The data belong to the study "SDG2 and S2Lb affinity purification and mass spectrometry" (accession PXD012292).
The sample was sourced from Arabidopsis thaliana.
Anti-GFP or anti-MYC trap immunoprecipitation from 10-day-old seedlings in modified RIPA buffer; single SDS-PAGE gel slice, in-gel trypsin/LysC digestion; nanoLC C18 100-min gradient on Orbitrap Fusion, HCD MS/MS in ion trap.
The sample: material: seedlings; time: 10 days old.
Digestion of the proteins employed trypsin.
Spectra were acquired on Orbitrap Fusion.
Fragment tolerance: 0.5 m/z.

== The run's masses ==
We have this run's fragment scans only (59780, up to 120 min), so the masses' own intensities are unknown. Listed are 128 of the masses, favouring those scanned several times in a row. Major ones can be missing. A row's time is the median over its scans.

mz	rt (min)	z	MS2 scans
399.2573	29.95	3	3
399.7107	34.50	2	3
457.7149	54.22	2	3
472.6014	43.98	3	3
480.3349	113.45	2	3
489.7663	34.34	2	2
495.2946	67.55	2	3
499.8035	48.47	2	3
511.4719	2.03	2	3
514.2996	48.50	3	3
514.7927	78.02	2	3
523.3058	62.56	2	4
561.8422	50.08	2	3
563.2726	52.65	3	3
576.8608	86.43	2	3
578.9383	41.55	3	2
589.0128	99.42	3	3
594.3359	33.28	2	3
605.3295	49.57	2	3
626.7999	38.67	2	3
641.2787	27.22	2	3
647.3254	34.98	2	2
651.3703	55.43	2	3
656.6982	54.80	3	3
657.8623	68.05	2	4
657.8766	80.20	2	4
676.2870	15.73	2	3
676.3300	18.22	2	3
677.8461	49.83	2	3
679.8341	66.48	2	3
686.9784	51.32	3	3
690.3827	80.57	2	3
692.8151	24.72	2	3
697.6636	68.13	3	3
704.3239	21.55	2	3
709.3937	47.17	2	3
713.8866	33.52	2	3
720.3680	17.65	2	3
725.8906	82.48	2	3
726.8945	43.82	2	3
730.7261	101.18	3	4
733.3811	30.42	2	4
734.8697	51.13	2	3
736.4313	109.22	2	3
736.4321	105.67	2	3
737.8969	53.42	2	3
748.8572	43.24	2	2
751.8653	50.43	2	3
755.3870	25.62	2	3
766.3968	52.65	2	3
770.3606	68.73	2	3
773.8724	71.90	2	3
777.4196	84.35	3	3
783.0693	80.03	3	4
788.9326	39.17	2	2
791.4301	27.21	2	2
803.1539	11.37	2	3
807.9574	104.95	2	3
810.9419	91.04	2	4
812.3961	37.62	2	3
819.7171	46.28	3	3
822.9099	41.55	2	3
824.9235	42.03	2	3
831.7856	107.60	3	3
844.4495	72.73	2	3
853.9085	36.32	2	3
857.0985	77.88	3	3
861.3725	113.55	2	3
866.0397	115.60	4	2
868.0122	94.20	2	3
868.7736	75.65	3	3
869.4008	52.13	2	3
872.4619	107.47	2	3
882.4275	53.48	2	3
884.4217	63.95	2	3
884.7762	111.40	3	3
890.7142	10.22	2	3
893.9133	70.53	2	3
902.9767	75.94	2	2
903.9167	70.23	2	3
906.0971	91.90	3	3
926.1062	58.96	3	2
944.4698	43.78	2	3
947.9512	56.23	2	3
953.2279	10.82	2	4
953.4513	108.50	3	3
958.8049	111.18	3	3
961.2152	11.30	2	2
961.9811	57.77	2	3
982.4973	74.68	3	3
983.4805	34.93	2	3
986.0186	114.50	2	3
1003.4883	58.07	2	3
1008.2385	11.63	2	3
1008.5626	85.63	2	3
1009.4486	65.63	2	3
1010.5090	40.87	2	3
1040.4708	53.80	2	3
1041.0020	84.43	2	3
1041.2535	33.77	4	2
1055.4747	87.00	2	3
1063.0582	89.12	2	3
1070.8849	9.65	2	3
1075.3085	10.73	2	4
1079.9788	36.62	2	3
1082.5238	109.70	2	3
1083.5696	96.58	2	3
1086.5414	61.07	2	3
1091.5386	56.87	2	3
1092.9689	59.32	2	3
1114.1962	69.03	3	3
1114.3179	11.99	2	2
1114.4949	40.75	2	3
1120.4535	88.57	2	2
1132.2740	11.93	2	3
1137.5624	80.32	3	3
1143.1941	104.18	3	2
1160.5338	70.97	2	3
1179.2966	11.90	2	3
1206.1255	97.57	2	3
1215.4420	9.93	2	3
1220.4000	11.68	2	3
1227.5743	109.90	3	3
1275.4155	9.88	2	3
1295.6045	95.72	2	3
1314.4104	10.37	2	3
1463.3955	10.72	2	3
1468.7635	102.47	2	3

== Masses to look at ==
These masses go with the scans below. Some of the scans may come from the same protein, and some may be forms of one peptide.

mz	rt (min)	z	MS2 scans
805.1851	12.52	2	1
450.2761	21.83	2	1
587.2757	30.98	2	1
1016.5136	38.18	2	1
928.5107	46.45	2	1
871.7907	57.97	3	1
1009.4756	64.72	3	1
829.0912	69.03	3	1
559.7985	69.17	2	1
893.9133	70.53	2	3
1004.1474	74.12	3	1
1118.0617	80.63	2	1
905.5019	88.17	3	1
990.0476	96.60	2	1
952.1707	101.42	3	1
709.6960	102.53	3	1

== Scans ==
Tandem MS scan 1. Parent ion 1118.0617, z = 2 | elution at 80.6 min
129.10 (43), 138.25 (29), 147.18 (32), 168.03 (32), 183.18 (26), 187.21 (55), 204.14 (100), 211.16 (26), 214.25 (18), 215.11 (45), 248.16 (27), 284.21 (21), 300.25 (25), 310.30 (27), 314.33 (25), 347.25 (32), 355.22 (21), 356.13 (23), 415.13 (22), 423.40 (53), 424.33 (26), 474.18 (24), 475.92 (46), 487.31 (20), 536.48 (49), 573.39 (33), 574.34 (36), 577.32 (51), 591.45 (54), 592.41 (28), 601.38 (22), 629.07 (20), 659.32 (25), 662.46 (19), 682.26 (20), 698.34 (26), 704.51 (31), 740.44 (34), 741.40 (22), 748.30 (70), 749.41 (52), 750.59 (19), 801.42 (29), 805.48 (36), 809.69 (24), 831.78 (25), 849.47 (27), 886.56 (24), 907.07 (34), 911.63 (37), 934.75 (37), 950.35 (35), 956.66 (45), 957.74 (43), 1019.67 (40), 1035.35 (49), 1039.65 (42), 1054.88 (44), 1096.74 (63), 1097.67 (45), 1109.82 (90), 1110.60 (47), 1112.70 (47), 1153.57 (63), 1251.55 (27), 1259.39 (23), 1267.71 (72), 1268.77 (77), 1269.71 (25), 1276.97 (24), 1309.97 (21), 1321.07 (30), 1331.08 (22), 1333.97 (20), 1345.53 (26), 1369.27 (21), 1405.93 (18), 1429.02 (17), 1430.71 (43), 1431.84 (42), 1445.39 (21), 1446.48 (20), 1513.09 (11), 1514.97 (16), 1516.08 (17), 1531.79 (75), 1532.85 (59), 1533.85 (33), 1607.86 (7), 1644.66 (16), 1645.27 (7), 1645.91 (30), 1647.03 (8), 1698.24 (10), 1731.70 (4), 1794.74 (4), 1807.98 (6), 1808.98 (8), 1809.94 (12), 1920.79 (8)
Interpretation: TLVNYLTYNGGEGLYTEVTK, 99%
From: NEDD8-activating enzyme E1 catalytic subunit (ECR1, O65041)
Annotation: 147.18 [y1], 248.16 [y2], 347.25 [y3], 577.32 [y5], 740.44 [y6], 1039.65 [y9], 1096.74 [y10], 1153.57 [y11], 1267.71 [y12], 1430.71 [y13], 1531.79 [y14], 1644.66 [y15], 1807.98 [y16], 215.11 [b2], 314.33 [b3], 591.45 [b5], 704.51 [b6], 805.48 [b7], 129.10 [y1-H2O], 573.39 [b5-H2O], 574.34 [b5-NH3], 187.21 [a2], 1731.70 [a16], 1097.67 [y10 13C], 1431.84 [y13 13C], 1532.85 [y14 13C], 1808.98 [y16 13C]

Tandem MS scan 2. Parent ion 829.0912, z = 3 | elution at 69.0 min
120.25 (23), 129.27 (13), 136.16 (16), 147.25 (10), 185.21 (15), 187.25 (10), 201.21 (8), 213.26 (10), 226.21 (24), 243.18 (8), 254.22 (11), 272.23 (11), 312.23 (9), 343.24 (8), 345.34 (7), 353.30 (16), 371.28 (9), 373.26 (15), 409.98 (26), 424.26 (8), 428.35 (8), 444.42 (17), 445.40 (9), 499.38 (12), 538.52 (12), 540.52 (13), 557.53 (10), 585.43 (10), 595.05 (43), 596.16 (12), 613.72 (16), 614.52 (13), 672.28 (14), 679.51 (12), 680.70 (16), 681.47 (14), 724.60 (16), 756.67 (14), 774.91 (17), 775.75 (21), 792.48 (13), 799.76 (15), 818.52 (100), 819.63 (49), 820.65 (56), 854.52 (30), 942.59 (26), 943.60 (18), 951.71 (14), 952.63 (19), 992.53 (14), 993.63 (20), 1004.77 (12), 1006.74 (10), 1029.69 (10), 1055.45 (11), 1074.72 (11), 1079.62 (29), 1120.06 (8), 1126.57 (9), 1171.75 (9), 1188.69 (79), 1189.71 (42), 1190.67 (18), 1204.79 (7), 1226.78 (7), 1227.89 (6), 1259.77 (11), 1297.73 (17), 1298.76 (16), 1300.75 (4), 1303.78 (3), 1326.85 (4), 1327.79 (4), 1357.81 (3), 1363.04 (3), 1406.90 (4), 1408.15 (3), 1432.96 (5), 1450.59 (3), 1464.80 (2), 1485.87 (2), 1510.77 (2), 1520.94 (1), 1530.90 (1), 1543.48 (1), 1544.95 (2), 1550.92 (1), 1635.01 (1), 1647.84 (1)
Interpretation: EGLQANQLPQFAPSSVPASSTVEK, 98%
From: a variant or close relative of Importin subunit alpha-2 (IMPA2, F4JL11)
Annotation: 147.25 [y1], 818.52 [y8], 409.98 [y8^2], 1188.69 [y12], 595.05 [y12^2], 1259.77 [y13], 1406.90 [y14], 1029.69 [y20^2], 187.25 [b2], 428.35 [b4], 499.38 [b5], 371.28 [b7^2], 854.52 [b8], 951.71 [b9], 1079.62 [b10], 540.52 [b10^2], 1226.78 [b11], 1297.73 [b12], 129.27 [y1-H2O], 1464.80 [b14-NH3], 272.23 [a3], 120.25 [immonium F], 819.63 [y8 13C], 1189.71 [y12 13C], 1227.89 [b11 13C], 1298.76 [b12 13C]

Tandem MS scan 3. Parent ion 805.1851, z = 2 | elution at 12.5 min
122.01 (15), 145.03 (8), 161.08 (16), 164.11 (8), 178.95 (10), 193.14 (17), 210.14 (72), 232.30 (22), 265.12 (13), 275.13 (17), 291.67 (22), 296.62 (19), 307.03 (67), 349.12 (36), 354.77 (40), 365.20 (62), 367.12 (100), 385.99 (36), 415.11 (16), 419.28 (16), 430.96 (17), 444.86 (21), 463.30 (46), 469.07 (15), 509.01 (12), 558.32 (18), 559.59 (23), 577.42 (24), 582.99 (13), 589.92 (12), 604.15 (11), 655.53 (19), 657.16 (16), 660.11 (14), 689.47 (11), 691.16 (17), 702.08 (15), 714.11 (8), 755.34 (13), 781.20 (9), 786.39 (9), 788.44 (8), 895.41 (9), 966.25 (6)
Interpretation: unassigned

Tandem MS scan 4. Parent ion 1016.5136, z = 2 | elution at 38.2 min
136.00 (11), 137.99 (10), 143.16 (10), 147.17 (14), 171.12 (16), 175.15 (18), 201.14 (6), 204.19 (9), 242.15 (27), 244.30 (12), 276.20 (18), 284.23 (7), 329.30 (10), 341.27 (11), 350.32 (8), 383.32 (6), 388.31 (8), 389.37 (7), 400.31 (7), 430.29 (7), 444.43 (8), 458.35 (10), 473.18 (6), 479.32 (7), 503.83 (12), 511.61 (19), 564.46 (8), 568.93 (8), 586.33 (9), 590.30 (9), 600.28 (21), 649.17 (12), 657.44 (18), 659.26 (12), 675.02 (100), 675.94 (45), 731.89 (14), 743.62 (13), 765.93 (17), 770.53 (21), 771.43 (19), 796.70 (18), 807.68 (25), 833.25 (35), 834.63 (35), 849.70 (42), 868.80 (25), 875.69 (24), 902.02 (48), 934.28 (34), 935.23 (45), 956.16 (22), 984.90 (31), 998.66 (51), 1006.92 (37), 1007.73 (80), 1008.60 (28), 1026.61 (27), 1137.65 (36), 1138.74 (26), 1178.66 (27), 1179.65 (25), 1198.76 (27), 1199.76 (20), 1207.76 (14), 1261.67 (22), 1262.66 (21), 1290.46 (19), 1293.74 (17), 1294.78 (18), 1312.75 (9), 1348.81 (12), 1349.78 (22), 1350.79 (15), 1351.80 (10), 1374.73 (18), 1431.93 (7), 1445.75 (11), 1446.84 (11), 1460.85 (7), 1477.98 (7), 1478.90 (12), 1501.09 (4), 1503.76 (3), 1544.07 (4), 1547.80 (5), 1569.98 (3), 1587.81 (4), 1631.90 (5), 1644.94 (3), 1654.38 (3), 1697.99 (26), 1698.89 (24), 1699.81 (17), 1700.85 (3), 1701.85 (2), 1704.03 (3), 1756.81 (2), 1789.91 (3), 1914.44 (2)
Interpretation: KEAAWAISNATSGGSPDQIK via the M+1 peak, 40%
From: Importin subunit alpha-2 (IMPA2, F4JL11), if the peptide is right
Annotation: 147.17 [y1], 388.31 [y3], 600.28 [y5], 1261.67 [y13], 1374.73 [y14], 1445.75 [y15], 1631.90 [y16], 329.30 [b3], 400.31 [b4], 586.33 [b5], 657.44 [b6], 770.53 [b7], 1431.93 [b15], 242.15 [y2-H2O], 1756.81 [y18-NH3], 383.32 [b4-NH3], 1006.92 [p-H2O^2], 1262.66 [y13 13C], 1446.84 [y15 13C]

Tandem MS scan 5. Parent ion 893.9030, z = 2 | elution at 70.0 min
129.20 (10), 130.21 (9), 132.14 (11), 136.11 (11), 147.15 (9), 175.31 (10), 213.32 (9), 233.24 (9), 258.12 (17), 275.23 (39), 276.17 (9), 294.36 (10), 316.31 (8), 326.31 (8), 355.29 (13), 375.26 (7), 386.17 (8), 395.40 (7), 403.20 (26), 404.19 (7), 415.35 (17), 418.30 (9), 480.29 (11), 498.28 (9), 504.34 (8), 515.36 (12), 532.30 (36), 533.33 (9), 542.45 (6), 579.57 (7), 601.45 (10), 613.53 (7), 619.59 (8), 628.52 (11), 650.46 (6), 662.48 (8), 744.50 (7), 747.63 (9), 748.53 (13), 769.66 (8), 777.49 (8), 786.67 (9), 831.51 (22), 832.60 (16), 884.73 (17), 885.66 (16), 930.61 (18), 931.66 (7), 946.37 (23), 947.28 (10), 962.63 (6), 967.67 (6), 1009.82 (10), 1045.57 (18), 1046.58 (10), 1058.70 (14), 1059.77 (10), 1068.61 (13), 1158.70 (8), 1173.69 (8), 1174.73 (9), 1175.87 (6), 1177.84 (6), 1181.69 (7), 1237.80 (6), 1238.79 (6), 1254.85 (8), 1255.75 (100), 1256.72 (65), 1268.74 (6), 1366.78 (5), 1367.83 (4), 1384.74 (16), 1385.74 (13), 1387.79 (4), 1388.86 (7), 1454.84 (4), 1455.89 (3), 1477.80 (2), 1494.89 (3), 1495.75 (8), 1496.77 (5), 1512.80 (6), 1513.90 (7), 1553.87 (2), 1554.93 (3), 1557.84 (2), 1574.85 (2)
Interpretation: NC[+57.0215]QEPLDVSSDFTFK, 99%
From: Beta-hexosaminidase 3 (HEXO3, Q8L7S6)
Annotation: 147.15 [y1], 294.36 [y2], 395.40 [y3], 542.45 [y4], 744.50 [y6], 831.51 [y7], 930.61 [y8], 1045.57 [y9], 1158.70 [y10], 1255.75 [y11], 628.52 [y11^2], 1384.74 [y12], 1512.80 [y13], 275.23 [b2], 403.20 [b3], 532.30 [b4], 129.20 [y1-H2O], 1237.80 [y11-H2O], 1238.79 [y11-NH3], 1366.78 [y12-H2O], 1494.89 [y13-H2O], 1495.75 [y13-NH3], 258.12 [b2-NH3], 386.17 [b3-NH3], 375.26 [a3], 504.34 [a4], 404.19 [b3 13C], 533.33 [b4 13C], 931.66 [y8 13C], 1046.58 [y9 13C], 1256.72 [y11 13C], 1385.74 [y12 13C], 1496.77 [y13-NH3 13C], 1513.90 [y13 13C]

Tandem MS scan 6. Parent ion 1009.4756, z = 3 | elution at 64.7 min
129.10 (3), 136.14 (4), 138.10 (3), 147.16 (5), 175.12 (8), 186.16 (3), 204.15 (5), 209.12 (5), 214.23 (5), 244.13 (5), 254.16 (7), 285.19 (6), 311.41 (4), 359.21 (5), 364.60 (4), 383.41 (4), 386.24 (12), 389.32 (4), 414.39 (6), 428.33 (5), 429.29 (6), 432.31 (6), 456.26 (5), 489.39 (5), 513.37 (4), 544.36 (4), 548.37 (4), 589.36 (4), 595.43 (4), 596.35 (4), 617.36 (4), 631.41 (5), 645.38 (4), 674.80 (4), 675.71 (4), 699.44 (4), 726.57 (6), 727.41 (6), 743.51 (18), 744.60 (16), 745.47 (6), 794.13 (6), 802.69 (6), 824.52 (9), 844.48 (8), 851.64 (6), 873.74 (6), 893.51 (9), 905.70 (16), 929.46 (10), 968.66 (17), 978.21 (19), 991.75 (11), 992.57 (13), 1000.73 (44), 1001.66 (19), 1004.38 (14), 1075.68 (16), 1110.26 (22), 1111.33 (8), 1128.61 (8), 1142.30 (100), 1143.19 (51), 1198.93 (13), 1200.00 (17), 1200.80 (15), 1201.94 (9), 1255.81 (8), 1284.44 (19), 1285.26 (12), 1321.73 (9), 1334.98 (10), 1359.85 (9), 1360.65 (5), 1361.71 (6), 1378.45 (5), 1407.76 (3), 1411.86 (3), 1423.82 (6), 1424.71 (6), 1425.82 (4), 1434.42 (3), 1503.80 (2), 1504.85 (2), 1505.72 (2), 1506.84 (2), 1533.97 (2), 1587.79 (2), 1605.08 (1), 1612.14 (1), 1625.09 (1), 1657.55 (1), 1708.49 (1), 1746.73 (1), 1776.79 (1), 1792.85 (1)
Interpretation: ASLSTGNIPEM[+15.9949]FDGRPSFTEGSGLEASPR, 90%
From: Trafficking protein particle complex II-specific subunit 130 homolog (TRS130, F4K0C4)
Annotation: 175.12 [y1], 824.52 [y16^2], 1142.30 [y21^2], 1198.93 [y22^2], 1255.81 [y23^2], 1284.44 [y24^2], 631.41 [b7], 1776.79 [b17], 1361.71 [b13-H2O], 244.13 [a3], 1004.38 [b19-H2O^2 or b19-NH3^2], 1334.98 [y25^2 or b26^2]

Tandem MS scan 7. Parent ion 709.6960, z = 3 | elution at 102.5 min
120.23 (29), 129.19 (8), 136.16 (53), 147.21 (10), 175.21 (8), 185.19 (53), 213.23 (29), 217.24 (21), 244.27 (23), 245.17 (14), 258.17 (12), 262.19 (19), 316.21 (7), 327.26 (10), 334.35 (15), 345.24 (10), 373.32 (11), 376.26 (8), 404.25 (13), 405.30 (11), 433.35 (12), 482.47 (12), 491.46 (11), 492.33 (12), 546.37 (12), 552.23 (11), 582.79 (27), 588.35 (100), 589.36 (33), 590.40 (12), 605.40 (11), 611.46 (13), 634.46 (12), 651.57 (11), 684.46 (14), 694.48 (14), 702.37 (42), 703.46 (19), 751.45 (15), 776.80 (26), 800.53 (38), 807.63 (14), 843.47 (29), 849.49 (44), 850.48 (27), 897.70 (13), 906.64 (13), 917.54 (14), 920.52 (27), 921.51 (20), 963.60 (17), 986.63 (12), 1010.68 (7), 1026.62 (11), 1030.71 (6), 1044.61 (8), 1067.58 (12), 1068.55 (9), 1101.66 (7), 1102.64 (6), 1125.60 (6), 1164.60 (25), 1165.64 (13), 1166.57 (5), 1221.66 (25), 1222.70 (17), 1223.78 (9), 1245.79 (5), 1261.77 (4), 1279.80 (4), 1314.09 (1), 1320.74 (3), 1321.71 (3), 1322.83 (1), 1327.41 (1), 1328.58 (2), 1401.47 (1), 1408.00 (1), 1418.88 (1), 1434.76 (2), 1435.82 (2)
Interpretation: LVYGLFNVGPFAFNPSC[+57.0215]PK, 99%
From: Non-classical arabinogalactan protein 31 (AGP31, Q9FZA2)
Annotation: 147.21 [y1], 244.27 [y2], 404.25 [y3], 588.35 [y5], 702.37 [y6], 849.49 [y7], 920.52 [y8], 1067.58 [y9], 1164.60 [y10], 582.79 [y10^2], 1221.66 [y11], 611.46 [y11^2], 1320.74 [y12], 1434.76 [y13], 213.23 [b2], 376.26 [b3], 433.35 [b4], 546.37 [b5], 807.63 [b7], 906.64 [b8], 963.60 [b9], 482.47 [b9^2], 129.19 [y1-H2O], 684.46 [y6-H2O], 1261.77 [b12-NH3], 185.19 [a2], 120.23 [immonium F], 136.16 [immonium Y], 589.36 [y5 13C], 703.46 [y6 13C], 850.48 [y7 13C], 921.51 [y8 13C], 1068.55 [y9 13C], 1165.64 [y10 13C], 1222.70 [y11 13C], 1321.71 [y12 13C]

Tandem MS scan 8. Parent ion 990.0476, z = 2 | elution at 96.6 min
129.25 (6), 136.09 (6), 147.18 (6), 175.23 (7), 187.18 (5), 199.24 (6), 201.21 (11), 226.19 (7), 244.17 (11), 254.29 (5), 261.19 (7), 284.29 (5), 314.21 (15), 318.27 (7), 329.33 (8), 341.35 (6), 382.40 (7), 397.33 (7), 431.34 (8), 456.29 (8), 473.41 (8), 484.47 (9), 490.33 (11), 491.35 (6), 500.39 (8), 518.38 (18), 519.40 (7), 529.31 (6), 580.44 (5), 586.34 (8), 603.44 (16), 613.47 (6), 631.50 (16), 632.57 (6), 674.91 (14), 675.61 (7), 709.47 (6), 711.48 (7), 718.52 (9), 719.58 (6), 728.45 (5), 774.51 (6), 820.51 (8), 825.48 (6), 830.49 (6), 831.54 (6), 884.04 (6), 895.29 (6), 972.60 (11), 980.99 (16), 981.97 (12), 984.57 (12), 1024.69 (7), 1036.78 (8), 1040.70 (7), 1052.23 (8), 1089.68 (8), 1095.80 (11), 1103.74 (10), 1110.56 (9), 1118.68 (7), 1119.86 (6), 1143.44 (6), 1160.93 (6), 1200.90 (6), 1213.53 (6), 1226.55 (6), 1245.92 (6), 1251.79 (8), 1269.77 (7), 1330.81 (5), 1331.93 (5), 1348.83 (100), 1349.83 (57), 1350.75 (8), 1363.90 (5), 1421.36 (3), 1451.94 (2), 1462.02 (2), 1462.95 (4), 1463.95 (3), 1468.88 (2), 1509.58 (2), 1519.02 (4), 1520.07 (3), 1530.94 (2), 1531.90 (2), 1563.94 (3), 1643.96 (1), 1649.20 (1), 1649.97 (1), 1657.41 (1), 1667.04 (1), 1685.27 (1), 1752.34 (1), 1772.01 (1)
Interpretation: AELFGIPGVTYSLTQGVVK, 98%
From: NEDD8-activating enzyme E1 catalytic subunit (ECR1, O65041)
Annotation: 147.18 [y1], 1095.80 [y10], 1251.79 [y12], 1348.83 [y13], 674.91 [y13^2], 1462.02 [y14], 1519.02 [y15], 201.21 [b2], 314.21 [b3], 518.38 [b5], 728.45 [b7], 129.25 [y1-H2O], 500.39 [b5-H2O], 711.48 [b7-NH3], 490.33 [a5], 603.44 [a6], 631.50 [y6 or b6], 980.99 [p-H2O^2], 136.09 [immonium Y], 519.40 [b5 13C], 1349.83 [y13 13C], 1520.07 [y15 13C]

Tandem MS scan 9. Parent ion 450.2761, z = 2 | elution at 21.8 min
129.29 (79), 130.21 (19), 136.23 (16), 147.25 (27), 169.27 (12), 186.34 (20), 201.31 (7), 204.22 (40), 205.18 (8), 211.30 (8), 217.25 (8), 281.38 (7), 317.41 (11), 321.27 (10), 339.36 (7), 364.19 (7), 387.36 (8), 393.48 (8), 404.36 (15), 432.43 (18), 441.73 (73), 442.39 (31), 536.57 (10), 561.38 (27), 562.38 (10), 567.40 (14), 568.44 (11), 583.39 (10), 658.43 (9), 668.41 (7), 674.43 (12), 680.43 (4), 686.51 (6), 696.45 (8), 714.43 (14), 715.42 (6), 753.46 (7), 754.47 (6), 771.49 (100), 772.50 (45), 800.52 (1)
Interpretation: KGFHLLGK, 99%
From: DUF2470 domain-containing protein (At3g04020, F4J2F8)
Annotation: 147.25 [y1], 204.22 [y2], 317.41 [y3], 567.40 [y5], 714.43 [y6], 771.49 [y7], 583.39 [b5], 696.45 [b6], 753.46 [b7], 129.29 [y1-H2O], 169.27 [b2-NH3], 668.41 [a6], 441.73 [p-H2O^2], 715.42 [y6 13C], 772.50 [y7 13C]

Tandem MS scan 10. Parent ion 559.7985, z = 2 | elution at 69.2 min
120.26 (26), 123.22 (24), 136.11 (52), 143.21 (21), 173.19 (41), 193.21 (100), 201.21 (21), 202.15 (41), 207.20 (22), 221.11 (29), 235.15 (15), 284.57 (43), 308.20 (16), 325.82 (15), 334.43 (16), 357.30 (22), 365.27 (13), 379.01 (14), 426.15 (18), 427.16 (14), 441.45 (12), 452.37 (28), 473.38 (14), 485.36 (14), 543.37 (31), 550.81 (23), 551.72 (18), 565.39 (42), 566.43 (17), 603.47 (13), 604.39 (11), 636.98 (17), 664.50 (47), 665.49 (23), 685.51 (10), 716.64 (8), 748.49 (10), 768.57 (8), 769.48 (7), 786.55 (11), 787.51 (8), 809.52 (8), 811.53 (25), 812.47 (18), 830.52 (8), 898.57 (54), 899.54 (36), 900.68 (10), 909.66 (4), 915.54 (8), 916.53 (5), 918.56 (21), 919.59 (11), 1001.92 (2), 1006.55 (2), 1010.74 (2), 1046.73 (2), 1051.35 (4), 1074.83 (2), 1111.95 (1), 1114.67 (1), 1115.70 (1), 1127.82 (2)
Interpretation: GYSFVISFAK, 99%
From: Trafficking protein particle complex II-specific subunit 130 homolog (TRS130, F4K0C4)
Annotation: 365.27 [y3], 452.37 [y4], 565.39 [y5], 664.50 [y6], 811.53 [y7], 898.57 [y8], 221.11 [b2], 308.20 [b3], 201.21 [y2-NH3], 193.21 [a2], 550.81 [p-H2O^2], 120.26 [immonium F], 136.11 [immonium Y], 566.43 [y5 13C], 665.49 [y6 13C], 899.54 [y8 13C]

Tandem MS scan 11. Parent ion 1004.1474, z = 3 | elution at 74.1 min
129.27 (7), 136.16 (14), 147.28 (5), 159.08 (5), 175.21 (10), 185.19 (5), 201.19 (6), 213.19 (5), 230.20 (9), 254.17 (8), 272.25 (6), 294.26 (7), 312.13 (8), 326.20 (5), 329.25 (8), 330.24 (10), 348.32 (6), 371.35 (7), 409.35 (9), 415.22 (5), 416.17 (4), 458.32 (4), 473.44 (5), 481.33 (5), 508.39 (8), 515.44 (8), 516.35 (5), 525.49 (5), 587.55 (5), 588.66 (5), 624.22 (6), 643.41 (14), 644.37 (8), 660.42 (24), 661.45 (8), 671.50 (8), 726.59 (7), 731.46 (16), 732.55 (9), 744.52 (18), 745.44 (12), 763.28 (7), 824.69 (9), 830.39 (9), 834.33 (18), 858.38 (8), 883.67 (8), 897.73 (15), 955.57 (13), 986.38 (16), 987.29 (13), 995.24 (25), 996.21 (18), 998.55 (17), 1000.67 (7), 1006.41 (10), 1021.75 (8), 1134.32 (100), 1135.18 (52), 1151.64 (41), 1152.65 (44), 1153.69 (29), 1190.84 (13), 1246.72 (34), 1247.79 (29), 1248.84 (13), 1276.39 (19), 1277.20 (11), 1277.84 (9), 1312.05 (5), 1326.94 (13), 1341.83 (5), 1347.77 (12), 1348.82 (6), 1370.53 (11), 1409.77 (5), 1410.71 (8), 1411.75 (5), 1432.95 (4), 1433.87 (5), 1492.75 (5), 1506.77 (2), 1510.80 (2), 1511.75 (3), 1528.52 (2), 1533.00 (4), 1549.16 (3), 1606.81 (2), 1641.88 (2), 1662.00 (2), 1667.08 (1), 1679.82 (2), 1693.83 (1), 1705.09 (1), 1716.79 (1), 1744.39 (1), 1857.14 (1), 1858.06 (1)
Against scan 6, the neutral mass is about 15.98 Da lighter. Shared peaks include that scan's y1 and y16^2. Moved by the same mass, divided by the ion's charge: that scan's y21^2 to 1134.32, y22^2 to 1190.84, y24^2 to 1276.39.
Interpretation: ASLSTGNIPEMFDGRPSFTEGSGLEASPR, 90%
From: Trafficking protein particle complex II-specific subunit 130 homolog (TRS130, F4K0C4)
Annotation: 175.21 [y1], 824.69 [y16^2], 955.57 [y18^2], 1134.32 [y21^2], 1190.84 [y22^2], 1276.39 [y24^2], 159.08 [b2], 744.52 [b8], 1409.77 [b28-H2O^2], 1326.94 [y25^2 or b26^2], 1370.53 [y26^2 or b27^2], 998.55 [p-H2O^3]

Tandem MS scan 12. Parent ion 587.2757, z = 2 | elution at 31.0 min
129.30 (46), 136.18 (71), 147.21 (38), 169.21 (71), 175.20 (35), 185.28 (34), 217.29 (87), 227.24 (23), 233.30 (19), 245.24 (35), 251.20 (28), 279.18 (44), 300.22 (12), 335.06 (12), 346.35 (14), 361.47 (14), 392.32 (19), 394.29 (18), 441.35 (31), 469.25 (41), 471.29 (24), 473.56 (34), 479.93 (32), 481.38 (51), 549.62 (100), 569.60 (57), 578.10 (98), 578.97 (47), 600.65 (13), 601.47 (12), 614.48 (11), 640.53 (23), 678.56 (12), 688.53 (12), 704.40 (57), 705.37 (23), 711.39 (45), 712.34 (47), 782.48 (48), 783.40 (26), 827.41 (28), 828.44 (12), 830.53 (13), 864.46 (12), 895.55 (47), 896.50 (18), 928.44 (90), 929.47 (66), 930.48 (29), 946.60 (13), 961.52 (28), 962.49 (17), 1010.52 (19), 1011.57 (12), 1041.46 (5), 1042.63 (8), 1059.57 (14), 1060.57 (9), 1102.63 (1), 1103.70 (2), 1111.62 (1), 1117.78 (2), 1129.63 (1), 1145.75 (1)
Interpretation: YDLAANSYEK, 99%
From: Trafficking protein particle complex II-specific subunit 130 homolog (TRS130, F4K0C4)
Annotation: 147.21 [y1], 711.39 [y6], 782.48 [y7], 895.55 [y8], 1010.52 [y9], 279.18 [b2], 392.32 [b3], 251.20 [a2], 578.10 [p-H2O^2], 783.40 [y7 13C], 896.50 [y8 13C], 1011.57 [y9 13C]

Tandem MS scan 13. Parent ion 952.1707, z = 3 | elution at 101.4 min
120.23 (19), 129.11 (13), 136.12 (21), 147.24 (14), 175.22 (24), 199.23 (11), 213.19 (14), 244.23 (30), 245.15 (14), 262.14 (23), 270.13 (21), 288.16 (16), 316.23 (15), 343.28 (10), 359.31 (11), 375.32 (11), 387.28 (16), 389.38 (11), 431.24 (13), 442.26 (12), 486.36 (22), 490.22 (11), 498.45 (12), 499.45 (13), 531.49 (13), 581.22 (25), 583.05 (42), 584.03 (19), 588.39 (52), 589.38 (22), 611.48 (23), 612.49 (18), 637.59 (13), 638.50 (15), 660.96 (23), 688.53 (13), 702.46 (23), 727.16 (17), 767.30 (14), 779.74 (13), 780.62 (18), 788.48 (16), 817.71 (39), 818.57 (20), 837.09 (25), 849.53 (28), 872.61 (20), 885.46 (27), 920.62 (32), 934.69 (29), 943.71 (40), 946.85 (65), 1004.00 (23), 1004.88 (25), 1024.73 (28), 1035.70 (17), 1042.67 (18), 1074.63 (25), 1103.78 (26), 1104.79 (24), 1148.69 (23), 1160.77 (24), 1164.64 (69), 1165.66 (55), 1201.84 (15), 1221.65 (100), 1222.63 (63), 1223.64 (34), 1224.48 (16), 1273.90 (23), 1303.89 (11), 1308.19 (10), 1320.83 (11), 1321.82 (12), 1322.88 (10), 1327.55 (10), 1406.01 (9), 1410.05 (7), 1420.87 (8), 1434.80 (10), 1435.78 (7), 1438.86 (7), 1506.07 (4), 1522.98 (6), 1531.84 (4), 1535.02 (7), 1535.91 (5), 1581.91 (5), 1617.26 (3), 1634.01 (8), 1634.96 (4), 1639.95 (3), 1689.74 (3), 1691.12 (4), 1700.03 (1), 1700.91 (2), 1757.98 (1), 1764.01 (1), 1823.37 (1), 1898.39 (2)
Relative to scan 7, this peptide measures about 727.42 Da heavier. Recurring here: that scan's y7, y8, y10, y10^2, y11, y11^2, y12 and y13. Shifted by that mass: that scan's b3 to 1103.78 (b10 here), b4 to 1160.77 (b11 here), b5 to 1273.90 (b12 here), b7 to 1535.02 (b14 here), b8 to 1634.01 (b15 here).
Interpretation: STVVVNKLVYGLFNVGPFAFNPSC[+57.0215]PK, 99%
From: Non-classical arabinogalactan protein 31 (AGP31, Q9FZA2)
Annotation: 147.24 [y1], 244.23 [y2], 588.39 [y5], 702.46 [y6], 849.53 [y7], 920.62 [y8], 1164.64 [y10], 583.05 [y10^2], 1221.65 [y11], 611.48 [y11^2], 1320.83 [y12], 660.96 [y12^2], 1434.80 [y13], 1581.91 [y14], 288.16 [b3], 387.28 [b4], 486.36 [b5], 1103.78 [b10], 1160.77 [b11], 581.22 [b11^2], 1273.90 [b12], 637.59 [b12^2], 1420.87 [b13], 1535.02 [b14], 1634.01 [b15], 817.71 [b15^2], 1691.12 [b16], 1004.00 [b19^2], 129.11 [y1-H2O], 837.09 [b16-H2O^2], 359.31 [a4], 120.23 [immonium F], 136.12 [immonium Y], 589.38 [y5 13C], 1165.66 [y10 13C], 1222.63 [y11 13C], 1435.78 [y13 13C], 1535.91 [b14 13C], 1634.96 [b15 13C]

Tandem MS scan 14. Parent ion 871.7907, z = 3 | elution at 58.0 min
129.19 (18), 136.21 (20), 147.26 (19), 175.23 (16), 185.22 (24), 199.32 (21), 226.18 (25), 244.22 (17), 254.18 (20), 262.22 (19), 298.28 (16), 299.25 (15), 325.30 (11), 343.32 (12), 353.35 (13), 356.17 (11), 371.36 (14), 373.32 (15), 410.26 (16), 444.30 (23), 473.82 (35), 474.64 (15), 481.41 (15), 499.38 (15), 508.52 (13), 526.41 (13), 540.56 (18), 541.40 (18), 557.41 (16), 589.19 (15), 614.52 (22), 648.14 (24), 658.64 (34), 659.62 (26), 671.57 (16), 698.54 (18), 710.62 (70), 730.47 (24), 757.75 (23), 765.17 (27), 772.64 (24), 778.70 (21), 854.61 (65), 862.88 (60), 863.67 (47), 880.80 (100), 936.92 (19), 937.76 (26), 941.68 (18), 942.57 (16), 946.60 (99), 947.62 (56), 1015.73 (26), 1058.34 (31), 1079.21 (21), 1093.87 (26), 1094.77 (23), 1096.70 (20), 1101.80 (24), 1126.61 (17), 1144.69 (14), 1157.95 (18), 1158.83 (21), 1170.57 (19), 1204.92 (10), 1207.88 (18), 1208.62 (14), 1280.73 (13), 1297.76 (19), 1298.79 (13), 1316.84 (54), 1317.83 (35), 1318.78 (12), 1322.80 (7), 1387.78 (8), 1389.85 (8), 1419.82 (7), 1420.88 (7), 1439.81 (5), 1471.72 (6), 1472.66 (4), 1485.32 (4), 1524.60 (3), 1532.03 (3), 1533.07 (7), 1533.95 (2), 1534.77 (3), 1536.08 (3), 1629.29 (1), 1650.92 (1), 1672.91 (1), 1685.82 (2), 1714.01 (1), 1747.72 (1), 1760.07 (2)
Against scan 2, the neutral mass is about 128.10 Da heavier. Shared peaks include scan 2's b5, b8, b10^2, b12 and y1. Shifted by that mass, divided by the ion's charge: scan 2's y8 to 946.60 (y9 here), y8^2 to 473.82 (y9^2 here), y12 to 1316.84 (y13 here), y12^2 to 658.64 (y13^2 here), y13 to 1387.78 (y14 here).
Interpretation: EGLQANQLPQFAPSSVPASSTVEKK, 90%
From: a variant or close relative of Importin subunit alpha-2 (IMPA2, F4JL11)
Annotation: 147.26 [y1], 778.70 [y7], 946.60 [y9], 473.82 [y9^2], 1316.84 [y13], 658.64 [y13^2], 1387.78 [y14], 1534.77 [y15], 1760.07 [y17], 880.80 [y17^2], 936.92 [y18^2], 1058.34 [y20^2], 1093.87 [y21^2], 1157.95 [y22^2], 499.38 [b5], 854.61 [b8], 540.56 [b10^2], 1297.76 [b12], 1170.57 [b23^2], 129.19 [y1-H2O], 410.26 [b4-H2O], 481.41 [b5-H2O], 1208.62 [b11-H2O], 1096.70 [b22-H2O^2], 947.62 [y9 13C], 1298.79 [b12 13C], 1317.83 [y13 13C]

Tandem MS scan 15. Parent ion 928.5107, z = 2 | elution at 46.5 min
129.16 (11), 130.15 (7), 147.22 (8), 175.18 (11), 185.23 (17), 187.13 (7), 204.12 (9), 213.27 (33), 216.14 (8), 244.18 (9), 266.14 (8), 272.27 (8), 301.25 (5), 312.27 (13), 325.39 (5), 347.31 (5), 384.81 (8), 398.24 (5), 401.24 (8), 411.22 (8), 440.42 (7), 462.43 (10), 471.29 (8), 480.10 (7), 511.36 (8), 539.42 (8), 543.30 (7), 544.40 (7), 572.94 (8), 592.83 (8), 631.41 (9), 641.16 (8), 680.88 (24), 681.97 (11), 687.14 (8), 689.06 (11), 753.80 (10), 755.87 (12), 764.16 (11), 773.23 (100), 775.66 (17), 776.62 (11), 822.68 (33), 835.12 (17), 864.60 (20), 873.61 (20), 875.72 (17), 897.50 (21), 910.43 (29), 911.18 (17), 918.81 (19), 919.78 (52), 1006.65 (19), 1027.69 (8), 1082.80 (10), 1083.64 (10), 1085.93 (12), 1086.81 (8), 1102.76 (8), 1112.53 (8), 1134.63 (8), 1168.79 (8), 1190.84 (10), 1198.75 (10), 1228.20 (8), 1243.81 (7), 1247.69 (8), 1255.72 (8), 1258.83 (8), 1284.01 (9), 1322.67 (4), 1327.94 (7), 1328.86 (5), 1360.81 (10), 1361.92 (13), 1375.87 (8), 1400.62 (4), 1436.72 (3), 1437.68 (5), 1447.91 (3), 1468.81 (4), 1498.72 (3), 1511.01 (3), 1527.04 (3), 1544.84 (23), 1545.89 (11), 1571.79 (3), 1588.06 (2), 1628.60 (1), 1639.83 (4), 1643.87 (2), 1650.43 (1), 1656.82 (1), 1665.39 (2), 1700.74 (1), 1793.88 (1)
Interpretation: LVVPSPEKPSYAQLEAK, 99%
From: Beta-hexosaminidase 3 (HEXO3, Q8L7S6)
Annotation: 147.22 [y1], 347.31 [y3], 1006.65 [y9], 1134.63 [y10], 1360.81 [y12], 680.88 [y12^2], 1447.91 [y13], 1544.84 [y14], 773.23 [y14^2], 1643.87 [y15], 213.27 [b2], 312.27 [b3], 129.16 [y1-H2O], 764.16 [y14-H2O^2], 185.23 [a2], 822.68 [y15^2 or y7], 919.78 [p-H2O^2], 1545.89 [y14 13C]

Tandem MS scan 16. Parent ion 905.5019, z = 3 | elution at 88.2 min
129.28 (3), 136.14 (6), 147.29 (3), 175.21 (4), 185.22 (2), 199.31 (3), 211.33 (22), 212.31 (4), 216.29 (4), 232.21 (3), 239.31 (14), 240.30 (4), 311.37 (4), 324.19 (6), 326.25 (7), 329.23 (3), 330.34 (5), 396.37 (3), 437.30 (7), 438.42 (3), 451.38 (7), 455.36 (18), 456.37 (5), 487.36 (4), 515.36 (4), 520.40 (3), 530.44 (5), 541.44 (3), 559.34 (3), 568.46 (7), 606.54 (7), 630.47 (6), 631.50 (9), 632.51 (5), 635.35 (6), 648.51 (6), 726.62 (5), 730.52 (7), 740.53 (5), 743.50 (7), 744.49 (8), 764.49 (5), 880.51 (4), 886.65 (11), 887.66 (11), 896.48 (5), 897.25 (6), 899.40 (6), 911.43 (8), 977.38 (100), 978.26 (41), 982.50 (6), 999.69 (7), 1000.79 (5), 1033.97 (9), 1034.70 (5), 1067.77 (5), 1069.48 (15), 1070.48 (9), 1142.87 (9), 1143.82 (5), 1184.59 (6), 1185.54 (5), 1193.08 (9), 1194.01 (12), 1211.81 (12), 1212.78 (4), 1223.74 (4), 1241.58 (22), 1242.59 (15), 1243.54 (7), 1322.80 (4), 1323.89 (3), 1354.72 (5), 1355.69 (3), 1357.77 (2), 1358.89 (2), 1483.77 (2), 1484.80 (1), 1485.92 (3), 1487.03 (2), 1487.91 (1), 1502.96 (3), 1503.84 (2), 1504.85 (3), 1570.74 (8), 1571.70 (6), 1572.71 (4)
Interpretation: NTITFALPPQ[+0.9840]KPGSYVLGVVTGQIGR, 80%
From: Trafficking protein particle complex II-specific subunit 130 homolog (TRS130, F4K0C4), if the peptide is right
Annotation: 175.21 [y1], 232.21 [y2], 530.44 [y5], 631.50 [y6], 730.52 [y7], 886.65 [y9], 999.69 [y10], 1502.96 [y15], 880.51 [y17^2], 977.38 [y19^2], 1069.48 [y21^2], 1194.01 [y23^2], 216.29 [b2], 329.23 [b3], 648.51 [b6], 455.36 [y4-H2O], 311.37 [b3-H2O], 559.34 [b5-H2O], 630.47 [b6-H2O], 744.49 [b7-NH3], 1033.97 [b20-H2O^2 or y20^2], 136.14 [immonium Y], 632.51 [y6 13C], 1000.79 [y10 13C], 1503.84 [y15 13C]

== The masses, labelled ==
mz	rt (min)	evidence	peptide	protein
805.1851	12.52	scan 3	not assigned	-
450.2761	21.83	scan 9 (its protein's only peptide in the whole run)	KGFHLLGK	DUF2470 domain-containing protein (F4J2F8) (rests on one peptide)
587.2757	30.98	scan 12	YDLAANSYEK	TRS130
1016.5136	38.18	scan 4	KEAAWAISNATSGGSPDQIK via the M+1 peak (only a guess)	IMPA2, if the peptide is right
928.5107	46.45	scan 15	LVVPSPEKPSYAQLEAK	HEXO3
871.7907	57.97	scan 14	EGLQANQLPQFAPSSVPASSTVEKK	a variant or close relative of IMPA2
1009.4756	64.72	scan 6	ASLSTGNIPEM[+15.9949]FDGRPSFTEGSGLEASPR	TRS130
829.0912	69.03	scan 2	EGLQANQLPQFAPSSVPASSTVEK	a variant or close relative of IMPA2
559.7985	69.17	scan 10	GYSFVISFAK	TRS130
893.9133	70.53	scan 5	NC[+57.0215]QEPLDVSSDFTFK	HEXO3
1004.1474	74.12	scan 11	ASLSTGNIPEMFDGRPSFTEGSGLEASPR	TRS130
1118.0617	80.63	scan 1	TLVNYLTYNGGEGLYTEVTK	ECR1
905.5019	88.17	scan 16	NTITFALPPQ[+0.9840]KPGSYVLGVVTGQIGR (uncertain)	TRS130, if the peptide is right
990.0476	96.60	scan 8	AELFGIPGVTYSLTQGVVK	ECR1
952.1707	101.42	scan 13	STVVVNKLVYGLFNVGPFAFNPSC[+57.0215]PK	AGP31
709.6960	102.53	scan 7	LVYGLFNVGPFAFNPSC[+57.0215]PK	AGP31

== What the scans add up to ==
- Scans 1 and 8: 2 peptides of NEDD8-activating enzyme E1 catalytic subunit (ECR1, O65041). These scans cover residues 264-282 and 313-332 of its 454 residues.
- Scans 2 and 14: 2 peptides of Importin subunit alpha-2 (IMPA2, F4JL11) or of its close relatives. Scan 4 may belong here too.
- Scans 5 and 15: 2 peptides of Beta-hexosaminidase 3 (HEXO3, Q8L7S6). These scans cover residues 126-142 and 291-305 of its 535 residues.
- Scans 6, 10, 11 and 12: 3 peptides of Trafficking protein particle complex II-specific subunit 130 homolog (TRS130, F4K0C4). These scans cover residues 319-328, 474-502 and 605-614 of its 1259 residues. Scan 16 may belong here too.
- Scans 7 and 13: 2 peptides of Non-classical arabinogalactan protein 31 (AGP31, Q9FZA2). These scans cover residues 334-359 of its 359 residues.